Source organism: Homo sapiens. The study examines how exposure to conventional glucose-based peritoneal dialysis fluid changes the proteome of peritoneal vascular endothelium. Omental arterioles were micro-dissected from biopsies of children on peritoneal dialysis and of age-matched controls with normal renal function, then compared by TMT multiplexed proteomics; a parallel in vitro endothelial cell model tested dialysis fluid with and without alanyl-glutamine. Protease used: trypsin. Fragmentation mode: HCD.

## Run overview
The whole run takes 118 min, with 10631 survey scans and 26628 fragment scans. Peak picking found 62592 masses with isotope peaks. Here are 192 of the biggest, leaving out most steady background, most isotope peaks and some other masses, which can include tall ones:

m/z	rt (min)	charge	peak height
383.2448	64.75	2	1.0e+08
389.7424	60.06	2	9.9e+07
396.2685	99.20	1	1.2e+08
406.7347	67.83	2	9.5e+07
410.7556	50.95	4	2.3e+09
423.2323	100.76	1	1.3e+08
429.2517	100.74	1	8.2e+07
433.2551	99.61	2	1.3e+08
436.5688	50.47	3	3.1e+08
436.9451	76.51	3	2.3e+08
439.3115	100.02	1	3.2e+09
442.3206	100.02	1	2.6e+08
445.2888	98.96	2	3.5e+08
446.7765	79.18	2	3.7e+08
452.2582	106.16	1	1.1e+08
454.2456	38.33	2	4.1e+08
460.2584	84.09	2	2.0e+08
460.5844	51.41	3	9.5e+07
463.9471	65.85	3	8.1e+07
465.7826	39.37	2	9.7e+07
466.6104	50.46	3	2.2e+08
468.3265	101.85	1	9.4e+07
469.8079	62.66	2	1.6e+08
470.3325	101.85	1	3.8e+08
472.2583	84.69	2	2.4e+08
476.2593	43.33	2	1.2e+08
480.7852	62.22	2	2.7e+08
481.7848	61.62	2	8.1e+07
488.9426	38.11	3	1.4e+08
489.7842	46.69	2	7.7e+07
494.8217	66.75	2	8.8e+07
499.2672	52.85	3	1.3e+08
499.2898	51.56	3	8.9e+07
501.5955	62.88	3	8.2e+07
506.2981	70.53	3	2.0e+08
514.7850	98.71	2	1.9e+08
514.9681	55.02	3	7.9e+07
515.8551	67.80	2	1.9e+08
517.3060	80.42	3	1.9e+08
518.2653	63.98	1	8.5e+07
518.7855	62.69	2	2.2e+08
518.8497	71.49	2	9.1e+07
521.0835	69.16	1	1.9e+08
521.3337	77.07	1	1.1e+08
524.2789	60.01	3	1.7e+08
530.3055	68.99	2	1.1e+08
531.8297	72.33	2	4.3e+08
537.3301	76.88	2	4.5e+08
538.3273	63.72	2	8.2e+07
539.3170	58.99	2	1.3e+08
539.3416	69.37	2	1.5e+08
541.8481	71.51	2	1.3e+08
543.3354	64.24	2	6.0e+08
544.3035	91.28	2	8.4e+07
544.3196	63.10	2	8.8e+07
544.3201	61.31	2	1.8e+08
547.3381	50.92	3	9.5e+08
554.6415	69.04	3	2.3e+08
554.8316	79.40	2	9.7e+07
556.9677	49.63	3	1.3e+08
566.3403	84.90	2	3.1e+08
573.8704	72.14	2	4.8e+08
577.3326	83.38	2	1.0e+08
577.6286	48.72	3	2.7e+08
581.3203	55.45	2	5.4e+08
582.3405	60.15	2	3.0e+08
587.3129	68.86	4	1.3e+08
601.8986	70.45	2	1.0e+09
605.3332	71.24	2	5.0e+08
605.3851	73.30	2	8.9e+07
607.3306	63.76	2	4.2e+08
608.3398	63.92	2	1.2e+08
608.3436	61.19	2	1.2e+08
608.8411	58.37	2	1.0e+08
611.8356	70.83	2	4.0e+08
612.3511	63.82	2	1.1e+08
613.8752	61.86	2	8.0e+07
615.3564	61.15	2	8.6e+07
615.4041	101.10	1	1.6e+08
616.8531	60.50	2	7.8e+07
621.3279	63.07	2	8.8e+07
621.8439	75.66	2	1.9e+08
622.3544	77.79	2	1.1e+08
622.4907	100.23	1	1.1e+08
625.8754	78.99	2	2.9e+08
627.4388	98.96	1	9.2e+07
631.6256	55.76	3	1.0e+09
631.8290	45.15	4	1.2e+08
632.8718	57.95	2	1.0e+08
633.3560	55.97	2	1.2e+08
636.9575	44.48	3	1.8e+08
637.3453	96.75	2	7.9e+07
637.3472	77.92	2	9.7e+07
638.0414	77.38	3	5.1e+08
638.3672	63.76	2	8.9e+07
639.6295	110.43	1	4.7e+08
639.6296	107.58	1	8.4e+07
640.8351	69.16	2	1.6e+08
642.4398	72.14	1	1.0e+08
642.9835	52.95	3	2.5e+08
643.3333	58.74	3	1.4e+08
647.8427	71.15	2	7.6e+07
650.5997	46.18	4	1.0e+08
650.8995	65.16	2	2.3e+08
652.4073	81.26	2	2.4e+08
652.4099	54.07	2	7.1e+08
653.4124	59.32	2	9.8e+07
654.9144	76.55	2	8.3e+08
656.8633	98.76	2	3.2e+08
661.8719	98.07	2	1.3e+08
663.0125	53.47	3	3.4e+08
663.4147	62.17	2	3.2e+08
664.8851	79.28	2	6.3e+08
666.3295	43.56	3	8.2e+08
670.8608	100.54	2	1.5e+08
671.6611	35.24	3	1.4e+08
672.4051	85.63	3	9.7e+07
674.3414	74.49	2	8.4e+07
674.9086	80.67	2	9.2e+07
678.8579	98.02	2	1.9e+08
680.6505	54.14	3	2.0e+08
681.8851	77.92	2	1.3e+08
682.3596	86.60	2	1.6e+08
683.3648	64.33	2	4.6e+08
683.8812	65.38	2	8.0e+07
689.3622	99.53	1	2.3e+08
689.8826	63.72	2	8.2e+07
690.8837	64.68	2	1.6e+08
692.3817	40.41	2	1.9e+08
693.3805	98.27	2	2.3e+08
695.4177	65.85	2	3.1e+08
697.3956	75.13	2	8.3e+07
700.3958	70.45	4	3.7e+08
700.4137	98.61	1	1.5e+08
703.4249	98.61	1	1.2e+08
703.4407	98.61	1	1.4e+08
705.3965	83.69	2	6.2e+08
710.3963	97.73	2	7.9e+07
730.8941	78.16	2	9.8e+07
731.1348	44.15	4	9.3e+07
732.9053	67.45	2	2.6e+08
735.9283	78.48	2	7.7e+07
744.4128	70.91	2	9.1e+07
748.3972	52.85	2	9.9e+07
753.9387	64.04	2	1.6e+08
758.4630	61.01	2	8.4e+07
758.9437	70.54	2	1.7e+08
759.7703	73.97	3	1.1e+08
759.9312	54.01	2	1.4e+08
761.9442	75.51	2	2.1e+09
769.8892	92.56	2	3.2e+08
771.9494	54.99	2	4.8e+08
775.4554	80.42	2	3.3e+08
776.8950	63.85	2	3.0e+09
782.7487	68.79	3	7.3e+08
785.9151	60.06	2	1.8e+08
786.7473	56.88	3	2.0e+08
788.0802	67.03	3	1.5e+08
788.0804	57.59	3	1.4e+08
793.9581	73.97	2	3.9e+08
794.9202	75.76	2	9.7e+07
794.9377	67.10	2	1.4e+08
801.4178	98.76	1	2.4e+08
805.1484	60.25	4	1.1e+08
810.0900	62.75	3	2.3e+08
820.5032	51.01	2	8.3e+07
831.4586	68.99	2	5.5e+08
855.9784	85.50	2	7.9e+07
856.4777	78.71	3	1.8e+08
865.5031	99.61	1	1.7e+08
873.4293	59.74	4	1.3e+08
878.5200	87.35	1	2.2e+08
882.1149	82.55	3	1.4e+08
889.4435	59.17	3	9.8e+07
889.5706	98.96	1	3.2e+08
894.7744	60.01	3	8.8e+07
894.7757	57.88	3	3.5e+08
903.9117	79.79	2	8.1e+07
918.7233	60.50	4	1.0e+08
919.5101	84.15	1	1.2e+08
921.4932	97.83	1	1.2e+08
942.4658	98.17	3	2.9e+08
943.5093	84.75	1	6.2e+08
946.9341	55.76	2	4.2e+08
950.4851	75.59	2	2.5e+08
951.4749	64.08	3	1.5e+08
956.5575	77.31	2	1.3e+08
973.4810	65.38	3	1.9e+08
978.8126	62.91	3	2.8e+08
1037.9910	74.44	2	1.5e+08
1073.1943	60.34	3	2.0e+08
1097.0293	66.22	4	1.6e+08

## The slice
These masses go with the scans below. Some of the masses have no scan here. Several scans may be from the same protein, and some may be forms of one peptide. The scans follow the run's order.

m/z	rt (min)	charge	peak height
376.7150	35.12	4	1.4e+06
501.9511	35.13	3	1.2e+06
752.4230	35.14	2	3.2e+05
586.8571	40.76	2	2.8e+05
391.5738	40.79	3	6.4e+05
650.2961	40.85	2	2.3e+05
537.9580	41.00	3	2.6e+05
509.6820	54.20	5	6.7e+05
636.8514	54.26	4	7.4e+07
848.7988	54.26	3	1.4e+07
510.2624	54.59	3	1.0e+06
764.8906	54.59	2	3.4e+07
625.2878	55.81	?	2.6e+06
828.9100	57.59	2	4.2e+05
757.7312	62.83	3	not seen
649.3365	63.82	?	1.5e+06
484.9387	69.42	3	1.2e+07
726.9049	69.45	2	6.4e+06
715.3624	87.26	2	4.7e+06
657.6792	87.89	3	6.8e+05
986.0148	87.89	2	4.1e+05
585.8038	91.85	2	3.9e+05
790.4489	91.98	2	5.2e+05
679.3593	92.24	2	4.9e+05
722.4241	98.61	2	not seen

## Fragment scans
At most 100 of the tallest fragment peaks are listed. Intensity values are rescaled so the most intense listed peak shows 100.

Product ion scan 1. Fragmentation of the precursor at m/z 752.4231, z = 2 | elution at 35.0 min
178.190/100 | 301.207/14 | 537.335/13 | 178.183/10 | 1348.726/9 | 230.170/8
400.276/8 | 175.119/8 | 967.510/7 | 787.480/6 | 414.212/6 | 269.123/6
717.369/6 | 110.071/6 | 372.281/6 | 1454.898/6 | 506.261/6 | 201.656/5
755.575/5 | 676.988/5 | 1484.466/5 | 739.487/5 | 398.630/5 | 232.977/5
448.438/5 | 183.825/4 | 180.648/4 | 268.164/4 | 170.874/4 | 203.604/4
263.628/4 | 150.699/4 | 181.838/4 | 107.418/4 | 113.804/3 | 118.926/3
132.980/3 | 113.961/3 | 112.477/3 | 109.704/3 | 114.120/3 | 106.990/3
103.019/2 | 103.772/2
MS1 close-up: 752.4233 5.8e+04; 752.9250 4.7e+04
Top hit: [TMT6plex]-AVHHLHYIER [high, 98%]
Protein: Small ribosomal subunit protein uS5m (MRPS5, P82675)
Peak annotations: [(110.071, "imm. H"), (175.119, "y1"), (230.170, "tag ion"), (301.207, "b1"), (372.281, "a2"), (400.276, "b2"), (414.212, "internal-LHY"), (537.335, "b3"), (717.369, "y5"), (787.480, "b5"), (967.510, "y7")]

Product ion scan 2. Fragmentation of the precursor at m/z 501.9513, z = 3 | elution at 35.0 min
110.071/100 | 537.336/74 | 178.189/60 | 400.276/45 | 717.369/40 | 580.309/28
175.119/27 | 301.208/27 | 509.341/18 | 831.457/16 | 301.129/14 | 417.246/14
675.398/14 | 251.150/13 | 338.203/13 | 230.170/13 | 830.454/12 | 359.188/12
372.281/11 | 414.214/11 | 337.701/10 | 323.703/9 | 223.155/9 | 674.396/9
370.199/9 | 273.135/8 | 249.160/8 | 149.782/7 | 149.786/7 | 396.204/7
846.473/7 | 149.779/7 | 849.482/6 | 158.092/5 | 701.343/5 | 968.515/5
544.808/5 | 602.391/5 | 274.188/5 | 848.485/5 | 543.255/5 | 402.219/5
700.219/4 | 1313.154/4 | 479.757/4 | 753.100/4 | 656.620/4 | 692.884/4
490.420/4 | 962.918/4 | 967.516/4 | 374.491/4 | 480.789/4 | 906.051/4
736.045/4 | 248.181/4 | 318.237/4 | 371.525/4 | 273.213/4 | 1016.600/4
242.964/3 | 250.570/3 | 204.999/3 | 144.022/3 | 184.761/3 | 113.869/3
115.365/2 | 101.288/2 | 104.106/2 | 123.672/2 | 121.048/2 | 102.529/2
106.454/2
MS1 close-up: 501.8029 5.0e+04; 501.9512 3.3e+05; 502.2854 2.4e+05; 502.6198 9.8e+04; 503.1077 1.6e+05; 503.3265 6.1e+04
The same neutral mass as scan 1, in a different charge state and at about the same time. Shared peaks include scan 1's b1, b2, b3, y1, y5 and y7.
Top hit: [TMT6plex]-AVHHLHYIER [high, 99%]
Protein: Small ribosomal subunit protein uS5m (MRPS5, P82675)
Peak annotations: [(110.071, "imm. H"), (158.092, "y1-17"), (175.119, "y1"), (223.155, "internal-HL-28"), (230.170, "tag ion"), (251.150, "internal-HL"), (273.135, "internal-HY-28"), (273.213, "a1"), (301.129, "internal-HY"), (301.208, "b1"), (337.701, "b4^2+"), (359.188, "y5^2+"), (372.281, "a2"), (400.276, "b2"), (414.214, "internal-LHY"), (417.246, "y3"), (509.341, "a3"), (537.336, "b3"), (543.255, "internal-HYIE"), (580.309, "y4"), (674.396, "b4"), (717.369, "y5"), (830.454, "y6"), (967.516, "y7")]

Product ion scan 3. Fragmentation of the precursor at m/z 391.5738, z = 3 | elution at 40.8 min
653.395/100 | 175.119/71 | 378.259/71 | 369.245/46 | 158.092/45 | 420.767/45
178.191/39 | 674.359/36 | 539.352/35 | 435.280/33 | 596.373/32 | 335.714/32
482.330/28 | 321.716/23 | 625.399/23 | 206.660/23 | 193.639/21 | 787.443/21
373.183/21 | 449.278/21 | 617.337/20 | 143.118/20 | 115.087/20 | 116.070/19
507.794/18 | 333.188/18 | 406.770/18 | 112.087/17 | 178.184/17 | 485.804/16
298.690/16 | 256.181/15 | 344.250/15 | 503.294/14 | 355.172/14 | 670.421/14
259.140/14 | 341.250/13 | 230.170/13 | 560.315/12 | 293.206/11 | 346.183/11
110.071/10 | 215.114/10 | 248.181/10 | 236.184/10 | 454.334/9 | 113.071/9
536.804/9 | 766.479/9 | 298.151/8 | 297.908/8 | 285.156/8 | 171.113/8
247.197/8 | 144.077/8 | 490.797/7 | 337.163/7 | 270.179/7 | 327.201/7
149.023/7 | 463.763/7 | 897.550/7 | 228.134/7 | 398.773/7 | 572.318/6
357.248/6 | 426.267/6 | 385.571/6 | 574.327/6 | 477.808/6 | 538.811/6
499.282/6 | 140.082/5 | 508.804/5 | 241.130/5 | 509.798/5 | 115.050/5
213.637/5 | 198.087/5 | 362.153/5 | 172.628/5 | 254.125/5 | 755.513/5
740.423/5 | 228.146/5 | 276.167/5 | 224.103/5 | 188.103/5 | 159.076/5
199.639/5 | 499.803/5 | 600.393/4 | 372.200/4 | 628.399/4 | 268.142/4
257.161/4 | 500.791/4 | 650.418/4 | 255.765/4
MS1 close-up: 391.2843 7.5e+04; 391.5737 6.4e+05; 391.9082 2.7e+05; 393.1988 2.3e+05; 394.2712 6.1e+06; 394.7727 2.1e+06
Top hit: [TMT6plex]-RLGGGLGGTR [high, 99%]
Protein: U1 small nuclear ribonucleoprotein 70 kDa (SNRNP70, P08621)
Peak annotations: [(112.087, "imm. R-17"), (115.050, "internal-GG"), (143.118, "internal-LG-28"), (158.092, "y1-17"), (159.076, "internal-GT"), (171.113, "internal-LG"), (175.119, "y1"), (193.639, "b1^2+"), (228.134, "internal-LGG"), (230.170, "tag ion"), (259.140, "y2-17"), (270.179, "b3-17^2+"), (276.167, "y2"), (285.156, "internal-LGGG"), (298.690, "b4-17^2+"), (327.201, "b5-17^2+"), (333.188, "y3"), (335.714, "b5^2+"), (372.200, "y4-18"), (373.183, "y4-17"), (385.571, "p-18^3+"), (420.767, "b7^2+"), (449.278, "b8^2+"), (482.330, "b2-17"), (490.797, "b9-18^2+"), (499.803, "b9^2+"), (503.294, "y5"), (539.352, "b3-17"), (560.315, "y6"), (596.373, "b4-17"), (617.337, "y7"), (653.395, "b5-17"), (670.421, "b5"), (674.359, "y8"), (766.479, "b6-17"), (787.443, "y9"), (897.550, "b8")]

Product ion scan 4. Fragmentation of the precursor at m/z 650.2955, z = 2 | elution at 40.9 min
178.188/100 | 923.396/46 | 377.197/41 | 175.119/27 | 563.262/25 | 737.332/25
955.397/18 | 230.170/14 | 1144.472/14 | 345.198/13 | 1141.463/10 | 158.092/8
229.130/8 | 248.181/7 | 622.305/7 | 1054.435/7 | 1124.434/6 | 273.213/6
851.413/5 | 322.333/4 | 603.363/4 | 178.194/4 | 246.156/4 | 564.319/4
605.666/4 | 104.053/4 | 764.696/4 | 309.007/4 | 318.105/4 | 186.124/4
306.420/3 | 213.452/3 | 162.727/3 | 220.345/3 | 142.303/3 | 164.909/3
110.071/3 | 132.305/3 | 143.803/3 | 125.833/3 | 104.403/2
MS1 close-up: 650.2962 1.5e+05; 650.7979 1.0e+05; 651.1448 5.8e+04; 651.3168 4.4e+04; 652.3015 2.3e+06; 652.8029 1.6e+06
Top hit: [TMT6plex]-DYNDADMAR [high, 99%]
Protein: LRP chaperone MESD (MESD, Q14696)
Peak annotations: [(104.053, "imm. M"), (158.092, "y1-17"), (175.119, "y1"), (229.130, "y2-17"), (230.170, "tag ion"), (246.156, "y2"), (345.198, "b1"), (377.197, "y3"), (563.262, "y5"), (622.305, "b3"), (737.332, "b4"), (923.396, "b6"), (955.397, "y8"), (1054.435, "b7")]

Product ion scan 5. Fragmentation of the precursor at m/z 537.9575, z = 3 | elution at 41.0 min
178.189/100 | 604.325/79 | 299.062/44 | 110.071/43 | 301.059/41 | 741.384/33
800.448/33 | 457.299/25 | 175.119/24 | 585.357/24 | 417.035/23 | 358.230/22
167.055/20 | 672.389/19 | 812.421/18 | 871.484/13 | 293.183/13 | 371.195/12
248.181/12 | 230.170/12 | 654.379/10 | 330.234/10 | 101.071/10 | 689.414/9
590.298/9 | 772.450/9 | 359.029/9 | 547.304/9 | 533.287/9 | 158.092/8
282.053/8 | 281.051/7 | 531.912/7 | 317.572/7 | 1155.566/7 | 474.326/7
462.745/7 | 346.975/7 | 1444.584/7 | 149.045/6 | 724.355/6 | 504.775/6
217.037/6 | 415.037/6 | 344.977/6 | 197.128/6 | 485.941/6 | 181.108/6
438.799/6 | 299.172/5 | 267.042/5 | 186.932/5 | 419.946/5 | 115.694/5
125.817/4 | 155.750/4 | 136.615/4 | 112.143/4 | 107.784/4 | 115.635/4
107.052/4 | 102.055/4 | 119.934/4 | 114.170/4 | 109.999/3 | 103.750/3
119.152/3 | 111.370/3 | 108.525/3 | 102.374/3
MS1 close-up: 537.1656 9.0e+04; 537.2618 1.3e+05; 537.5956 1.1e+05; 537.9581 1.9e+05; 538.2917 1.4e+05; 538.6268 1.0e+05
Top hit: [TMT6plex]-QVQSQAHGLQMR [high, 99%]
Protein: Structural maintenance of chromosomes protein 1A (SMC1A, Q14683)
Peak annotations: [(101.071, "imm. Q"), (110.071, "imm. H"), (158.092, "y1-17"), (175.119, "y1"), (230.170, "tag ion"), (299.172, "internal-GLQ"), (330.234, "a1"), (358.230, "b1"), (371.195, "y6^2+"), (457.299, "b2"), (504.775, "b7^2+"), (533.287, "b8^2+"), (547.304, "y4"), (585.357, "b3"), (604.325, "y5"), (654.379, "b4-18"), (672.389, "b4"), (724.355, "y6-17"), (741.384, "y6"), (772.450, "a5"), (800.448, "b5"), (812.421, "y7"), (871.484, "b6"), (1155.566, "y10")]

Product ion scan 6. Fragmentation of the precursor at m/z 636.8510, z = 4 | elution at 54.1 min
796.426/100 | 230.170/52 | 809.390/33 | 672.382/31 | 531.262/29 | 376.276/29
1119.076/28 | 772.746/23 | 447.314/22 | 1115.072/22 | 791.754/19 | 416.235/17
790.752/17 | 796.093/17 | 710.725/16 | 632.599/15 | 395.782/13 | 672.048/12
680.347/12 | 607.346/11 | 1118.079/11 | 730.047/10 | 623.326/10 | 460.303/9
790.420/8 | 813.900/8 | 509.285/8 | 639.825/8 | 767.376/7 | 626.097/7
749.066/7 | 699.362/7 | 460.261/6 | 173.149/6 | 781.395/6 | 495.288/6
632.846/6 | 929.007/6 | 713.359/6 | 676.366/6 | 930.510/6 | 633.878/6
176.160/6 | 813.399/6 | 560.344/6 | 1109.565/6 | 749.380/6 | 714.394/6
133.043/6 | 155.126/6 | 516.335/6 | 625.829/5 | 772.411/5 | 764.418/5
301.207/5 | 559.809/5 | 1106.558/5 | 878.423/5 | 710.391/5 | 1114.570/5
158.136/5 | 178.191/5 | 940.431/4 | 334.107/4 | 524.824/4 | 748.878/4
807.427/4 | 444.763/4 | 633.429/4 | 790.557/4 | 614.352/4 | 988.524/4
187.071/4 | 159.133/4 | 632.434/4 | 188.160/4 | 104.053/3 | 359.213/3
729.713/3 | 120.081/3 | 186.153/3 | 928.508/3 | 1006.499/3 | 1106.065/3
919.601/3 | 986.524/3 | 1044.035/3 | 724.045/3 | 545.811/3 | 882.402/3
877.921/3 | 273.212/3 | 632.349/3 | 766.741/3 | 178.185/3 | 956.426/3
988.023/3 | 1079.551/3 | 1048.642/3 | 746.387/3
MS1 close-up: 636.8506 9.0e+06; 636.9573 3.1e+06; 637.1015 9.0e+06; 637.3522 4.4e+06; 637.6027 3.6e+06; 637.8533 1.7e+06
Top hit: [TMT6plex]-ADDK[TMT6plex]ETC[Carbamidomethyl]FAEEGK[TMT6plex]K[TMT6plex] [high, 99%]
Protein: Albumin (ALB, P02768)
Peak annotations: [(120.081, "imm. F"), (133.043, "imm. C(cam)"), (230.170, "tag ion"), (273.212, "a1"), (301.207, "b1"), (376.276, "y1"), (395.782, "y3^2+"), (416.235, "b2"), (444.763, "b4^2+"), (460.303, "y4^2+"), (509.285, "b5^2+"), (524.824, "y5^2+"), (531.262, "b3"), (559.809, "b6^2+"), (560.344, "y6^2+"), (632.349, "p-18^4+"), (632.599, "p-17^4+"), (632.846, "p-17^4+ M+1"), (633.878, "y7^2+"), (639.825, "b7^2+"), (672.048, "y11^3+"), (710.391, "y12^3+"), (713.359, "b8^2+"), (748.878, "b9^2+"), (749.380, "b9^2+ M+1"), (764.418, "y9^2+"), (790.557, "y3"), (813.399, "b10^2+"), (813.900, "b10^2+ M+1"), (877.921, "b11^2+"), (878.423, "b11^2+ M+1"), (919.601, "y4"), (1048.642, "y5")]

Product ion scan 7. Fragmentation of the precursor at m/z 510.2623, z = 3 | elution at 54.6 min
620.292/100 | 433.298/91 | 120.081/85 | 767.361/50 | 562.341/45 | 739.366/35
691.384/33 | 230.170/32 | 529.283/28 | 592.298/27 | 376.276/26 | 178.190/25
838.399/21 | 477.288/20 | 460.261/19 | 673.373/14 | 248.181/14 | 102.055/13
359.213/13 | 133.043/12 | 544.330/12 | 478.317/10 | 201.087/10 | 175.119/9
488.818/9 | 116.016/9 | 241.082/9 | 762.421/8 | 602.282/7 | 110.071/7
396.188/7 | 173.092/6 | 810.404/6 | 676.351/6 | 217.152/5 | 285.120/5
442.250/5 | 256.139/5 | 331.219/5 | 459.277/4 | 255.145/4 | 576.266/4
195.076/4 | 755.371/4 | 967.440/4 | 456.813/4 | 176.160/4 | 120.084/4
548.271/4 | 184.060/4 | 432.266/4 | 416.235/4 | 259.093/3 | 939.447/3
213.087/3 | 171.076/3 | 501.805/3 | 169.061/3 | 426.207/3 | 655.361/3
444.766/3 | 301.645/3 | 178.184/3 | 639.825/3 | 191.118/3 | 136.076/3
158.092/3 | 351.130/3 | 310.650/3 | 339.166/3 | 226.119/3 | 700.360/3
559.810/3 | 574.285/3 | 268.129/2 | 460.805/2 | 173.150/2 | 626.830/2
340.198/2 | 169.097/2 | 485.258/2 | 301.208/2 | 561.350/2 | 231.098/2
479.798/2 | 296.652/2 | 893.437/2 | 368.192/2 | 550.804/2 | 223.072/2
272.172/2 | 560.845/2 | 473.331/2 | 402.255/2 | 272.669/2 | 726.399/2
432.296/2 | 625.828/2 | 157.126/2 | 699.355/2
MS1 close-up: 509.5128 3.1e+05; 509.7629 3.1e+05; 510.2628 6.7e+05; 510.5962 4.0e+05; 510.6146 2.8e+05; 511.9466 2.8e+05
Top hit: [TMT6plex]-ETC[Carbamidomethyl]FAEEGK[TMT6plex] [high, 99%]
Protein: Albumin (ALB, P02768)
Peak annotations: [(102.055, "imm. E"), (120.081, "imm. F"), (133.043, "imm. C(cam)"), (173.092, "internal-AE-28"), (201.087, "internal-AE"), (217.152, "y2^2+"), (230.170, "tag ion"), (231.098, "internal-EE-28"), (241.082, "internal-EE-18"), (259.093, "internal-EE"), (272.669, "y3-18^2+"), (331.219, "a1"), (359.213, "b1"), (376.276, "y1"), (432.266, "a2"), (433.298, "y2"), (442.250, "b2-18"), (460.261, "b2"), (544.330, "y3-18"), (562.341, "y3"), (592.298, "a3"), (602.282, "b3-18"), (620.292, "b3"), (673.373, "y4-18"), (691.384, "y4"), (739.366, "a4"), (762.421, "y5"), (767.361, "b4"), (810.404, "a5"), (838.399, "b5"), (939.447, "a6"), (967.440, "b6")]

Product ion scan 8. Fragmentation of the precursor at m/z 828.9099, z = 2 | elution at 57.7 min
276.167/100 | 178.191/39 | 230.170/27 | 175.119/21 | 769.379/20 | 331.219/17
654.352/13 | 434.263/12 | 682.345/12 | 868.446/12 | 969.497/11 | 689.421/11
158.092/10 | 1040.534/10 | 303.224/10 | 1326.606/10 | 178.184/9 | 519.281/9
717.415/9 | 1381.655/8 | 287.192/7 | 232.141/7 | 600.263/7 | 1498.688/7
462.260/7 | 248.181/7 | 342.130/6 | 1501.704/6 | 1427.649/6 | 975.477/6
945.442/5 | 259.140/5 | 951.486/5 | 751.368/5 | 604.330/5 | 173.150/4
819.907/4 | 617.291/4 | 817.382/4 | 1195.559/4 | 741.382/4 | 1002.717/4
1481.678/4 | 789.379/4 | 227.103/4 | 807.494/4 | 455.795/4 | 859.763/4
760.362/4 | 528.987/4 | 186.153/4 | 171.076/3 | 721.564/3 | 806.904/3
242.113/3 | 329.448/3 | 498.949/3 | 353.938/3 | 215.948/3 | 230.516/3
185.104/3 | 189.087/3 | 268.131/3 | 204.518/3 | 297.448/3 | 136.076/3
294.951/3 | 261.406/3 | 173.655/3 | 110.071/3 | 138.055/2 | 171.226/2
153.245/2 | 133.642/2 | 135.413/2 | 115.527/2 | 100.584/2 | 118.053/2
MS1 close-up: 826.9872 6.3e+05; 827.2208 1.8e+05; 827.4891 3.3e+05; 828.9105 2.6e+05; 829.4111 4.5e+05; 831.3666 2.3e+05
Top hit: [TMT6plex]-TMGYSVTAPEDTR [high, 99%]
Protein: Phosphomannomutase 2 (PMM2, O15305)
Peak annotations: [(136.076, "imm. Y"), (158.092, "y1-17"), (175.119, "y1"), (227.103, "internal-PE"), (230.170, "tag ion"), (259.140, "y2-17"), (276.167, "y2"), (303.224, "a1"), (331.219, "b1"), (342.130, "internal-PED"), (434.263, "a2"), (462.260, "b2"), (519.281, "b3"), (600.263, "y5-17"), (617.291, "y5"), (654.352, "a4"), (682.345, "b4"), (741.382, "a5"), (751.368, "b5-18"), (769.379, "b5"), (789.379, "y7"), (819.907, "p-18^2+"), (868.446, "b6"), (951.486, "b7-18"), (969.497, "b7"), (975.477, "y9"), (1040.534, "b8"), (1195.559, "y11"), (1326.606, "y12"), (1381.655, "b11")]

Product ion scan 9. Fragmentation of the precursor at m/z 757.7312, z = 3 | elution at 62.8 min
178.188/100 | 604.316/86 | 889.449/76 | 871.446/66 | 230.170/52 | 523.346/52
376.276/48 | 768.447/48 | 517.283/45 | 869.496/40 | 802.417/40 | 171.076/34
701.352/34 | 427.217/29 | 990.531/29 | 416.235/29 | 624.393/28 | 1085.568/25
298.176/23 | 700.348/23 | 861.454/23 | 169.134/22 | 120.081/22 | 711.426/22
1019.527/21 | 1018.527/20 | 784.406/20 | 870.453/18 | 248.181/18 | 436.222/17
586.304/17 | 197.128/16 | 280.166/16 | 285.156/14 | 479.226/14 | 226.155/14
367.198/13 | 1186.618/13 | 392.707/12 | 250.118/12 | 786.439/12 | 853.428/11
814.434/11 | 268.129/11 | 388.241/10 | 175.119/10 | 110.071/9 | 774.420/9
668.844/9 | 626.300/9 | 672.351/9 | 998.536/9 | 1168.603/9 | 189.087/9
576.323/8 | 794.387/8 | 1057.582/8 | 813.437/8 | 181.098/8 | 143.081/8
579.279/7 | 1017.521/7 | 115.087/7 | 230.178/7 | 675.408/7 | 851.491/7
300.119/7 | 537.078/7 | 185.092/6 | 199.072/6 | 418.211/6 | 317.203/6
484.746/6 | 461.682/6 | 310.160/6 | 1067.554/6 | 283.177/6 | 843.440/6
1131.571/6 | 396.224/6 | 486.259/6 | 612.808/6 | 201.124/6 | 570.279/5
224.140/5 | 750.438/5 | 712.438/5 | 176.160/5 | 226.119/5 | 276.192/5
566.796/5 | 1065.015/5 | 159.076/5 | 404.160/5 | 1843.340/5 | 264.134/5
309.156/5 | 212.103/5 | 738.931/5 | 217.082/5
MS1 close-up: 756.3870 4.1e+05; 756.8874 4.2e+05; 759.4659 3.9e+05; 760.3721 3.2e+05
Top hit: [TMT6plex]-SAESPTSPVTSETGSTFK[TMT6plex] [high, 99%]
Protein: A-kinase anchor protein 12 (AKAP12, Q02952)
Peak annotations: [(120.081, "imm. F"), (159.076, "internal-TG"), (169.134, "internal-PV-28"), (171.076, "internal-TS-18"), (185.092, "internal-SP"), (189.087, "internal-TS"), (197.128, "internal-PV"), (199.072, "internal-ES-18"), (201.124, "internal-VT"), (217.082, "internal-ES"), (230.170, "tag ion"), (280.166, "internal-PVT-18"), (298.176, "internal-PVT"), (317.203, "b1"), (376.276, "y1"), (388.241, "b2"), (517.283, "b3"), (523.346, "y2"), (576.323, "a4"), (586.304, "b4-18"), (604.316, "b4"), (624.393, "y3"), (711.426, "y4"), (750.438, "y5-18"), (768.447, "y5"), (774.420, "a6"), (784.406, "b6-18"), (802.417, "b6"), (851.491, "y6-18"), (861.454, "a7"), (869.496, "y6"), (871.446, "b7-18"), (889.449, "b7"), (998.536, "y7"), (1057.582, "a9"), (1067.554, "b9-18"), (1085.568, "b9"), (1168.603, "b10-18"), (1186.618, "b10")]

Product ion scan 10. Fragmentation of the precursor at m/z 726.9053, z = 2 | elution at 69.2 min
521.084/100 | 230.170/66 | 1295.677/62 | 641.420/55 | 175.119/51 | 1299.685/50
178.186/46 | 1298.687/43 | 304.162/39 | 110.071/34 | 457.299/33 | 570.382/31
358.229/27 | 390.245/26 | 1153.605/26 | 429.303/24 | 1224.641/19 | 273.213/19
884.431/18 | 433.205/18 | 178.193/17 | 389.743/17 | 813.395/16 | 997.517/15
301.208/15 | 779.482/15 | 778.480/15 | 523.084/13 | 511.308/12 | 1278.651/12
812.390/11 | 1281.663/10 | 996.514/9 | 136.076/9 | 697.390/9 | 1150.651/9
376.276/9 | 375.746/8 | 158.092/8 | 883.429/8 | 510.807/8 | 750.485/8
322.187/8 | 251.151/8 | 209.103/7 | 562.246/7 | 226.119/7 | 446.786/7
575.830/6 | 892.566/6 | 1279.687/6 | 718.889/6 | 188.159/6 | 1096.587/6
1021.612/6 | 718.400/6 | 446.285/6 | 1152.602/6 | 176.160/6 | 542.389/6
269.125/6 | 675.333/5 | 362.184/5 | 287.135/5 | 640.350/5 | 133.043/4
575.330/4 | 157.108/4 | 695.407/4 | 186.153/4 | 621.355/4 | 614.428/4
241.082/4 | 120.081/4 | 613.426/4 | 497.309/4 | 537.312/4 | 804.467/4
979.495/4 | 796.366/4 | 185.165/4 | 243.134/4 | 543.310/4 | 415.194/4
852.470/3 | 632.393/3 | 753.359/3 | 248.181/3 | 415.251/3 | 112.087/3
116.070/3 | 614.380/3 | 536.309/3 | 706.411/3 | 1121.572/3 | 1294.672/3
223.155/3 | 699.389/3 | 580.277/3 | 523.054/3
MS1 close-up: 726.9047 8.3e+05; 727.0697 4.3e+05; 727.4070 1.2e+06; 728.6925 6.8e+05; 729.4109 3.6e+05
Top hit: [TMT6plex]-AGVLAHLEEER [high, 99%]
Protein: Myosin-9 (MYH9, P35579) (or a close relative)
Peak annotations: [(110.071, "imm. H"), (112.087, "imm. R-17"), (157.108, "y1-18"), (158.092, "y1-17"), (175.119, "y1"), (230.170, "tag ion"), (273.213, "a1"), (287.135, "y2-17"), (301.208, "b1"), (304.162, "y2"), (322.187, "internal-LAH"), (358.229, "b2"), (389.743, "b6^2+"), (415.194, "y3-18"), (429.303, "a3"), (433.205, "y3"), (446.285, "b7^2+"), (457.299, "b3"), (510.807, "b8^2+"), (542.389, "a4"), (562.246, "y4"), (570.382, "b4"), (575.330, "b9^2+"), (575.830, "b9^2+ M+1"), (613.426, "a5"), (641.420, "b5"), (675.333, "y5"), (750.485, "a6"), (778.480, "b6"), (812.390, "y6"), (883.429, "y7"), (979.495, "y8-17"), (996.514, "y8"), (1152.602, "y10")]

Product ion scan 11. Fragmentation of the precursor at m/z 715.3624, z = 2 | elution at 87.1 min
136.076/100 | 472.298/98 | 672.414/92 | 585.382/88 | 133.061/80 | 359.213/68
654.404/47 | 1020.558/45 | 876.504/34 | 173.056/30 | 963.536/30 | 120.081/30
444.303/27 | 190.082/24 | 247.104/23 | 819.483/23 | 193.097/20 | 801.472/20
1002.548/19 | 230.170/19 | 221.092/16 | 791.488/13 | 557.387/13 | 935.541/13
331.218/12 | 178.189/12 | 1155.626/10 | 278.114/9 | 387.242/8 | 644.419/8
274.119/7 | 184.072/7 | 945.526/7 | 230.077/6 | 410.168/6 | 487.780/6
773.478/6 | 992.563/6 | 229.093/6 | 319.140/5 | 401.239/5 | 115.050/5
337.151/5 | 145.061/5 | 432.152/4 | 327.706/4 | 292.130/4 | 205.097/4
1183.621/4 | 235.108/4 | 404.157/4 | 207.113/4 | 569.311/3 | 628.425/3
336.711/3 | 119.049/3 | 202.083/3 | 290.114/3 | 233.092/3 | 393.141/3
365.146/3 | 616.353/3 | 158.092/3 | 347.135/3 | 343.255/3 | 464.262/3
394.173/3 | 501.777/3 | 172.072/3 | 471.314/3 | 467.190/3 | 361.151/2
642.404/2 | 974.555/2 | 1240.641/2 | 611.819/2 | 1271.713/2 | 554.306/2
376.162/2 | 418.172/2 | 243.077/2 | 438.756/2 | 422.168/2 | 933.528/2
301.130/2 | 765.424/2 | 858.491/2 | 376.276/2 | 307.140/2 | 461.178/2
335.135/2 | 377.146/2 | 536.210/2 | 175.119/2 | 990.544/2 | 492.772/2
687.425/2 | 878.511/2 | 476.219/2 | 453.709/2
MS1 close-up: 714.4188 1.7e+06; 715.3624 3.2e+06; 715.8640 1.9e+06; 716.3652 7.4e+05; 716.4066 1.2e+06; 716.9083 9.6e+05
Top hit: [TMT6plex]-EIISFGSGYGGN [high, 99%]
Protein: Phosphoenolpyruvate carboxykinase, cytosolic [GTP] (PCK1, P35558) (or a close relative)
Peak annotations: [(115.050, "y1-18"), (120.081, "imm. F"), (133.061, "y1"), (136.076, "imm. Y"), (145.061, "internal-GS"), (172.072, "y2-18"), (173.056, "y2-17"), (184.072, "internal-GSG-18"), (190.082, "y2"), (193.097, "internal-GY-28"), (202.083, "internal-GSG"), (205.097, "internal-FG"), (207.113, "internal-SF-28"), (221.092, "internal-GY"), (229.093, "y3-18"), (230.077, "y3-17"), (230.170, "tag ion"), (235.108, "internal-SF"), (247.104, "y3"), (274.119, "internal-SFG-18"), (278.114, "internal-GYG"), (292.130, "internal-SFG"), (331.218, "a1"), (335.135, "internal-GYGG"), (359.213, "b1"), (365.146, "internal-GSGY"), (393.141, "y4-17"), (410.168, "y4"), (444.303, "a2"), (467.190, "y5"), (472.298, "b2"), (536.210, "y6-18"), (557.387, "a3"), (585.382, "b3"), (644.419, "a4"), (654.404, "b4-18"), (672.414, "b4"), (791.488, "a5"), (801.472, "b5-18"), (819.483, "b5"), (858.491, "b6-18"), (876.504, "b6"), (935.541, "a7"), (945.526, "b7-18"), (963.536, "b7"), (992.563, "a8"), (1002.548, "b8-18"), (1020.558, "b8"), (1155.626, "a9"), (1183.621, "b9"), (1240.641, "b10")]

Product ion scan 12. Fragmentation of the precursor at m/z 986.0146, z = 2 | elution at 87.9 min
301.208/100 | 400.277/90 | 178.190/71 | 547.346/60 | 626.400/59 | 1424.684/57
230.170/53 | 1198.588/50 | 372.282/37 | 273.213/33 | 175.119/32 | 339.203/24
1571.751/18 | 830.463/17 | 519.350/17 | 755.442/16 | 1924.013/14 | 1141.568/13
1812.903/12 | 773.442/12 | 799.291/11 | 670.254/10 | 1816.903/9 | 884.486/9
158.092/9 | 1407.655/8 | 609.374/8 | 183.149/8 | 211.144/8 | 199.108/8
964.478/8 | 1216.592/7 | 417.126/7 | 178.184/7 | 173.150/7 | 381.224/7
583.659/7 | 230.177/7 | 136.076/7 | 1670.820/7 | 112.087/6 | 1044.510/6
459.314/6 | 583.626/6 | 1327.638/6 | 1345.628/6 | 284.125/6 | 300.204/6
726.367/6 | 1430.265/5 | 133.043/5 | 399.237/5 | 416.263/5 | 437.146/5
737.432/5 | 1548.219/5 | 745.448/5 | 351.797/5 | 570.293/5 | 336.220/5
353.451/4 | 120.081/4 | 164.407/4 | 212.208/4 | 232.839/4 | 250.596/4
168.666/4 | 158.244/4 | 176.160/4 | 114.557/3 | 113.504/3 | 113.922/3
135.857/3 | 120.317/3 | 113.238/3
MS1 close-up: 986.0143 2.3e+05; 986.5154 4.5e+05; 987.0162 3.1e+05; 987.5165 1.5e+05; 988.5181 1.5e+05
Top hit: [TMT6plex]-AVFPEGPC[Carbamidomethyl]EEPLQLR [high, 99%]
Protein: Arf-GAP with Rho-GAP domain, ANK repeat and PH domain-containing protein 1 (ARAP1, Q96P48)
Peak annotations: [(112.087, "imm. R-17"), (120.081, "imm. F"), (133.043, "imm. C(cam)"), (158.092, "y1-17"), (175.119, "y1"), (183.149, "internal-PL-28"), (211.144, "internal-PL"), (230.170, "tag ion"), (273.213, "a1"), (284.125, "internal-PEG"), (301.208, "b1"), (339.203, "internal-PLQ"), (372.282, "a2"), (399.237, "y3-17"), (400.277, "b2"), (416.263, "y3"), (519.350, "a3"), (547.346, "b3"), (609.374, "y5-17"), (626.400, "y5"), (670.254, "internal-PEGPC[Carbamidomethyl]E"), (737.432, "y6-18"), (745.448, "a5"), (755.442, "y6"), (773.442, "b5"), (830.463, "b6"), (884.486, "y7"), (1044.510, "y8"), (1141.568, "y9"), (1198.588, "y10"), (1216.592, "b9"), (1327.638, "y11"), (1345.628, "b10"), (1407.655, "y12-17"), (1424.684, "y12"), (1571.751, "y13"), (1670.820, "y14")]

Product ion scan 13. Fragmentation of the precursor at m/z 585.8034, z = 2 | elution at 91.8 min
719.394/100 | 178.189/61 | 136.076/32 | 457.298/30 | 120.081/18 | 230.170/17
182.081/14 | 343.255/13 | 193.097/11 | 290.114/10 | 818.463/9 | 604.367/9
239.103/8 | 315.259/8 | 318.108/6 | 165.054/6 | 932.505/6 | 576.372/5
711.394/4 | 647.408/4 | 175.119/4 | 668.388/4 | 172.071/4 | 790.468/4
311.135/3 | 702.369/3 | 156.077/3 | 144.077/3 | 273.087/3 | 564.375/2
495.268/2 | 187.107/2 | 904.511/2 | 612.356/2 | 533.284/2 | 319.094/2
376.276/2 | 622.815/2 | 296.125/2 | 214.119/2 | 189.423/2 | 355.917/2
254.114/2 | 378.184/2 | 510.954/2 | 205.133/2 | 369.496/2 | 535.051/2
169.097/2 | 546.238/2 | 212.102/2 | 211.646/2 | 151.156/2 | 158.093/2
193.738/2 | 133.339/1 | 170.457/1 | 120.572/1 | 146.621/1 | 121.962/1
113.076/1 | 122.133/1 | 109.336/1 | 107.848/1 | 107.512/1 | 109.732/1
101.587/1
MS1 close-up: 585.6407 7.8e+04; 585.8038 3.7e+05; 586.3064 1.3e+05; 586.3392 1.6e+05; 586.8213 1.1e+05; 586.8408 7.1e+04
Top hit: [TMT6plex]-INFDVNGY [high, 99%]
Protein: Myosin-9 (MYH9, P35579)
Peak annotations: [(120.081, "imm. F"), (136.076, "imm. Y"), (144.077, "internal-NG-28"), (172.071, "internal-NG"), (182.081, "y1"), (214.119, "internal-VN"), (230.170, "tag ion"), (239.103, "y2"), (315.259, "a1"), (343.255, "b1"), (457.298, "b2"), (576.372, "a3"), (604.367, "b3"), (702.369, "b4-17"), (719.394, "b4"), (790.468, "a5"), (818.463, "b5"), (904.511, "a6"), (932.505, "b6")]

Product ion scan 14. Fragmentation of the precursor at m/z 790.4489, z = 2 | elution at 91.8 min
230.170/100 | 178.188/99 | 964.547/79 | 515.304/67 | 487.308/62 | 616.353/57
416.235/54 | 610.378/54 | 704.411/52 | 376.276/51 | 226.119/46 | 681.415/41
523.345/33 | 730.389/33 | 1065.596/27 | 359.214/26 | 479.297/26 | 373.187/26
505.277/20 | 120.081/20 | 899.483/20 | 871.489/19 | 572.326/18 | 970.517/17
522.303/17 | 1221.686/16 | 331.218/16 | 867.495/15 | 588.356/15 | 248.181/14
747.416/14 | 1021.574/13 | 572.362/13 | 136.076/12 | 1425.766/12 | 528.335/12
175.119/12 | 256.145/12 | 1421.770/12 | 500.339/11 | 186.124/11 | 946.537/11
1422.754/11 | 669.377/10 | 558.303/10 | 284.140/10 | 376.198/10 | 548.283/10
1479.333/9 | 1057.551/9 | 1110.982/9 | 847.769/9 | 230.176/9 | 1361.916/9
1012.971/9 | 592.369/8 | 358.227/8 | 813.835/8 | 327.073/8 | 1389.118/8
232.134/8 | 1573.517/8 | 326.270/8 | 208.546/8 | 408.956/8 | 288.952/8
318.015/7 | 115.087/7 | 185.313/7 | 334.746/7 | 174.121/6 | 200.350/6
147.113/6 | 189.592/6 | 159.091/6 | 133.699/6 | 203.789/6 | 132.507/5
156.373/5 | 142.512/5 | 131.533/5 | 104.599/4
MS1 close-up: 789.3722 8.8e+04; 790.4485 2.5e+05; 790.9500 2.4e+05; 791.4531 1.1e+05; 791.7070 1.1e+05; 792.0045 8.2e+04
Top hit: [TMT6plex]-EGVTPWASFK[TMT6plex] [high, 99%]
Protein: A-kinase anchor protein 12 (AKAP12, Q02952)
Peak annotations: [(120.081, "imm. F"), (159.091, "imm. W"), (230.170, "tag ion"), (256.145, "internal-PW-28"), (284.140, "internal-PW"), (331.218, "a1"), (359.214, "b1"), (376.276, "y1"), (416.235, "b2"), (487.308, "a3"), (515.304, "b3"), (523.345, "y2"), (588.356, "a4"), (592.369, "y3-18"), (610.378, "y3"), (616.353, "b4"), (681.415, "y4"), (867.495, "y5"), (871.489, "a6"), (899.483, "b6"), (946.537, "y6-18"), (964.547, "y6"), (970.517, "b7"), (1057.551, "b8"), (1065.596, "y7"), (1221.686, "y9")]

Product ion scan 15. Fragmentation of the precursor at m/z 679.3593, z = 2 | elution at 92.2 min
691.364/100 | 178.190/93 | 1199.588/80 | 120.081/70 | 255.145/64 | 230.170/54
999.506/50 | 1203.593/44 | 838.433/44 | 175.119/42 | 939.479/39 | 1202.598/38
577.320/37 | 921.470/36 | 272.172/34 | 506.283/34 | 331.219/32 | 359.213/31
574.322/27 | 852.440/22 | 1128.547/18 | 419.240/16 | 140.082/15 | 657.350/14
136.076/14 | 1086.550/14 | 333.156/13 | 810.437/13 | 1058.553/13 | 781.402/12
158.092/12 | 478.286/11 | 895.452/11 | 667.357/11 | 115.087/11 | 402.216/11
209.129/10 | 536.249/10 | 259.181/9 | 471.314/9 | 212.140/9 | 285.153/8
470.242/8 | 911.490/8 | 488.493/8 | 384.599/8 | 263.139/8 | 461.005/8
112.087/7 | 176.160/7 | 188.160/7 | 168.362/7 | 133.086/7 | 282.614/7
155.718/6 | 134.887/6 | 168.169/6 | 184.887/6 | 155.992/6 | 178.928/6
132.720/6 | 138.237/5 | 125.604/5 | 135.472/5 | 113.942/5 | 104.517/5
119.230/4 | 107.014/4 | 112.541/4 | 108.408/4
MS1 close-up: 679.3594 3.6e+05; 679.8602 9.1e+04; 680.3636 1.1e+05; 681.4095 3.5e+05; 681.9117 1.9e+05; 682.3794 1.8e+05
Top hit: [TMT6plex]-EFANFTFPR [high, 99%]
Protein: Sorting nexin-27 (SNX27, Q96L92)
Peak annotations: [(112.087, "imm. R-17"), (120.081, "imm. F"), (158.092, "y1-17"), (175.119, "y1"), (230.170, "tag ion"), (255.145, "y2-17"), (272.172, "y2"), (331.219, "a1"), (333.156, "internal-FAN"), (359.213, "b1"), (402.216, "y3-17"), (419.240, "y3"), (478.286, "a2"), (506.283, "b2"), (577.320, "b3"), (667.357, "y5"), (691.364, "b4"), (781.402, "y6"), (810.437, "a5"), (838.433, "b5"), (852.440, "y7"), (911.490, "a6"), (921.470, "b6-18"), (939.479, "b6"), (999.506, "y8"), (1058.553, "a7"), (1086.550, "b7")]

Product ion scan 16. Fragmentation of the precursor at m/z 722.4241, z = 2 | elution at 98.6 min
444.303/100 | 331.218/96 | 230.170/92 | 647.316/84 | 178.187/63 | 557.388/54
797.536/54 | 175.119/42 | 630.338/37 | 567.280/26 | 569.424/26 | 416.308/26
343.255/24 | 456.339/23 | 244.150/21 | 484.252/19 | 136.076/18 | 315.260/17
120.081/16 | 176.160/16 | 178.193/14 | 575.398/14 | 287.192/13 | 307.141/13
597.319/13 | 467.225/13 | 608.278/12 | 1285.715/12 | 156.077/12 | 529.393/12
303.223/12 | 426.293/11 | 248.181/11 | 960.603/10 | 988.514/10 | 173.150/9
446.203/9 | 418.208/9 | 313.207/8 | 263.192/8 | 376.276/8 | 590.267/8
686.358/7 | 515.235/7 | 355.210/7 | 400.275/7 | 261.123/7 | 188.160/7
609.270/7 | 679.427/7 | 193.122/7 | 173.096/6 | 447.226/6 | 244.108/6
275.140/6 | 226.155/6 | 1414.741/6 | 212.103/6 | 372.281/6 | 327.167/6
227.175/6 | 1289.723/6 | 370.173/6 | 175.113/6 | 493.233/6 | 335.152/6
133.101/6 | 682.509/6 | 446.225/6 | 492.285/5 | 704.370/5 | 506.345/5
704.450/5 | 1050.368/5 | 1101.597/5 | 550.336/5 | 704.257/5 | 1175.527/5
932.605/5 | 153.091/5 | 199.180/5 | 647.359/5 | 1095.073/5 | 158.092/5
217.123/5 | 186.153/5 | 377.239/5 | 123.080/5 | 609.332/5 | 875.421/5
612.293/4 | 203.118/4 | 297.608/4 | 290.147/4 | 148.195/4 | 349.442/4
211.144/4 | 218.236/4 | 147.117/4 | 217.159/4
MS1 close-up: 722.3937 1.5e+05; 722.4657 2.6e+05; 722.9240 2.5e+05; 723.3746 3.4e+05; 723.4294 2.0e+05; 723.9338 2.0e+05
Top hit: [TMT6plex]-LLLLDYPPDR [high, 99%]
Protein: Multifunctional procollagen lysine hydroxylase and glycosyltransferase LH3 (PLOD3, O60568)
Peak annotations: [(136.076, "imm. Y"), (158.092, "y1-17"), (175.119, "y1"), (230.170, "tag ion"), (290.147, "y2"), (315.260, "a1"), (343.255, "b1"), (370.173, "y3-17"), (456.339, "b2"), (467.225, "y4-17"), (484.252, "y4"), (569.424, "b3"), (647.316, "y5"), (682.509, "b4"), (797.536, "b5"), (875.421, "y7"), (932.605, "a6"), (960.603, "b6"), (988.514, "y8"), (1101.597, "y9")]

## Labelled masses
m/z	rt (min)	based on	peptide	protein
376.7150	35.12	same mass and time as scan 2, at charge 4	[TMT6plex]-AVHHLHYIER	MRPS5
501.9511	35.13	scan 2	[TMT6plex]-AVHHLHYIER	MRPS5
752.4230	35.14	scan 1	[TMT6plex]-AVHHLHYIER	MRPS5
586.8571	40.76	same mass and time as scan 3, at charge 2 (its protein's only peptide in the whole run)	[TMT6plex]-RLGGGLGGTR	SNRNP70 (rests on one peptide)
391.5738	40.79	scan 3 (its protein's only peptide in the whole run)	[TMT6plex]-RLGGGLGGTR	SNRNP70 (rests on one peptide)
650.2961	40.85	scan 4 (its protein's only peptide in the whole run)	[TMT6plex]-DYNDADMAR	MESD (rests on one peptide)
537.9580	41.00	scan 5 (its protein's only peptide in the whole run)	[TMT6plex]-QVQSQAHGLQMR	SMC1A (rests on one peptide)
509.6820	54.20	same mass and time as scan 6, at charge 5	[TMT6plex]-ADDK[TMT6plex]ETC[Carbamidomethyl]FAEEGK[TMT6plex]K[TMT6plex]	ALB
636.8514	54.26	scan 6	[TMT6plex]-ADDK[TMT6plex]ETC[Carbamidomethyl]FAEEGK[TMT6plex]K[TMT6plex]	ALB
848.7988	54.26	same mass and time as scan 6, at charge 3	[TMT6plex]-ADDK[TMT6plex]ETC[Carbamidomethyl]FAEEGK[TMT6plex]K[TMT6plex]	ALB
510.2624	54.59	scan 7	[TMT6plex]-ETC[Carbamidomethyl]FAEEGK[TMT6plex]	ALB
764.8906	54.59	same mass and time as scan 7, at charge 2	[TMT6plex]-ETC[Carbamidomethyl]FAEEGK[TMT6plex]	ALB
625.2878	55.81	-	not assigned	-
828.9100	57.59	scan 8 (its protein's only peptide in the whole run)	[TMT6plex]-TMGYSVTAPEDTR	PMM2 (rests on one peptide)
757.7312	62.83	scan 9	[TMT6plex]-SAESPTSPVTSETGSTFK[TMT6plex]	AKAP12
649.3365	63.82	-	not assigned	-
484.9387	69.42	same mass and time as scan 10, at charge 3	[TMT6plex]-AGVLAHLEEER	MYH9 (or a close relative)
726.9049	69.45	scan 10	[TMT6plex]-AGVLAHLEEER	MYH9 (or a close relative)
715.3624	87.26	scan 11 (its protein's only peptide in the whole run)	[TMT6plex]-EIISFGSGYGGN	PCK1 (or a close relative) (rests on one peptide)
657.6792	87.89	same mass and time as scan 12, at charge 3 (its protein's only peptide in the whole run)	[TMT6plex]-AVFPEGPC[Carbamidomethyl]EEPLQLR	ARAP1 (rests on one peptide)
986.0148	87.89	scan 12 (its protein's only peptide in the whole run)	[TMT6plex]-AVFPEGPC[Carbamidomethyl]EEPLQLR	ARAP1 (rests on one peptide)
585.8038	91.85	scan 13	[TMT6plex]-INFDVNGY	MYH9
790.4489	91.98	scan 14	[TMT6plex]-EGVTPWASFK[TMT6plex]	AKAP12
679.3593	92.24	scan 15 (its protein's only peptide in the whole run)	[TMT6plex]-EFANFTFPR	SNX27 (rests on one peptide)
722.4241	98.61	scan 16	[TMT6plex]-LLLLDYPPDR	PLOD3

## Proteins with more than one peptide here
- Scans 6 and 7: 2 peptides of Albumin (ALB, P02768). These scans cover residues 585-598 of its 609 residues.
- Scans 9 and 14: 2 peptides of A-kinase anchor protein 12 (AKAP12, Q02952). These scans cover residues 280-297 and 605-614 of its 1782 residues.
- Scans 10 and 13: 2 peptides of Myosin-9 (MYH9, P35579). These scans cover residues 241-248 and 765-775 of its 1960 residues. 1 of the peptides could also come from a close relative.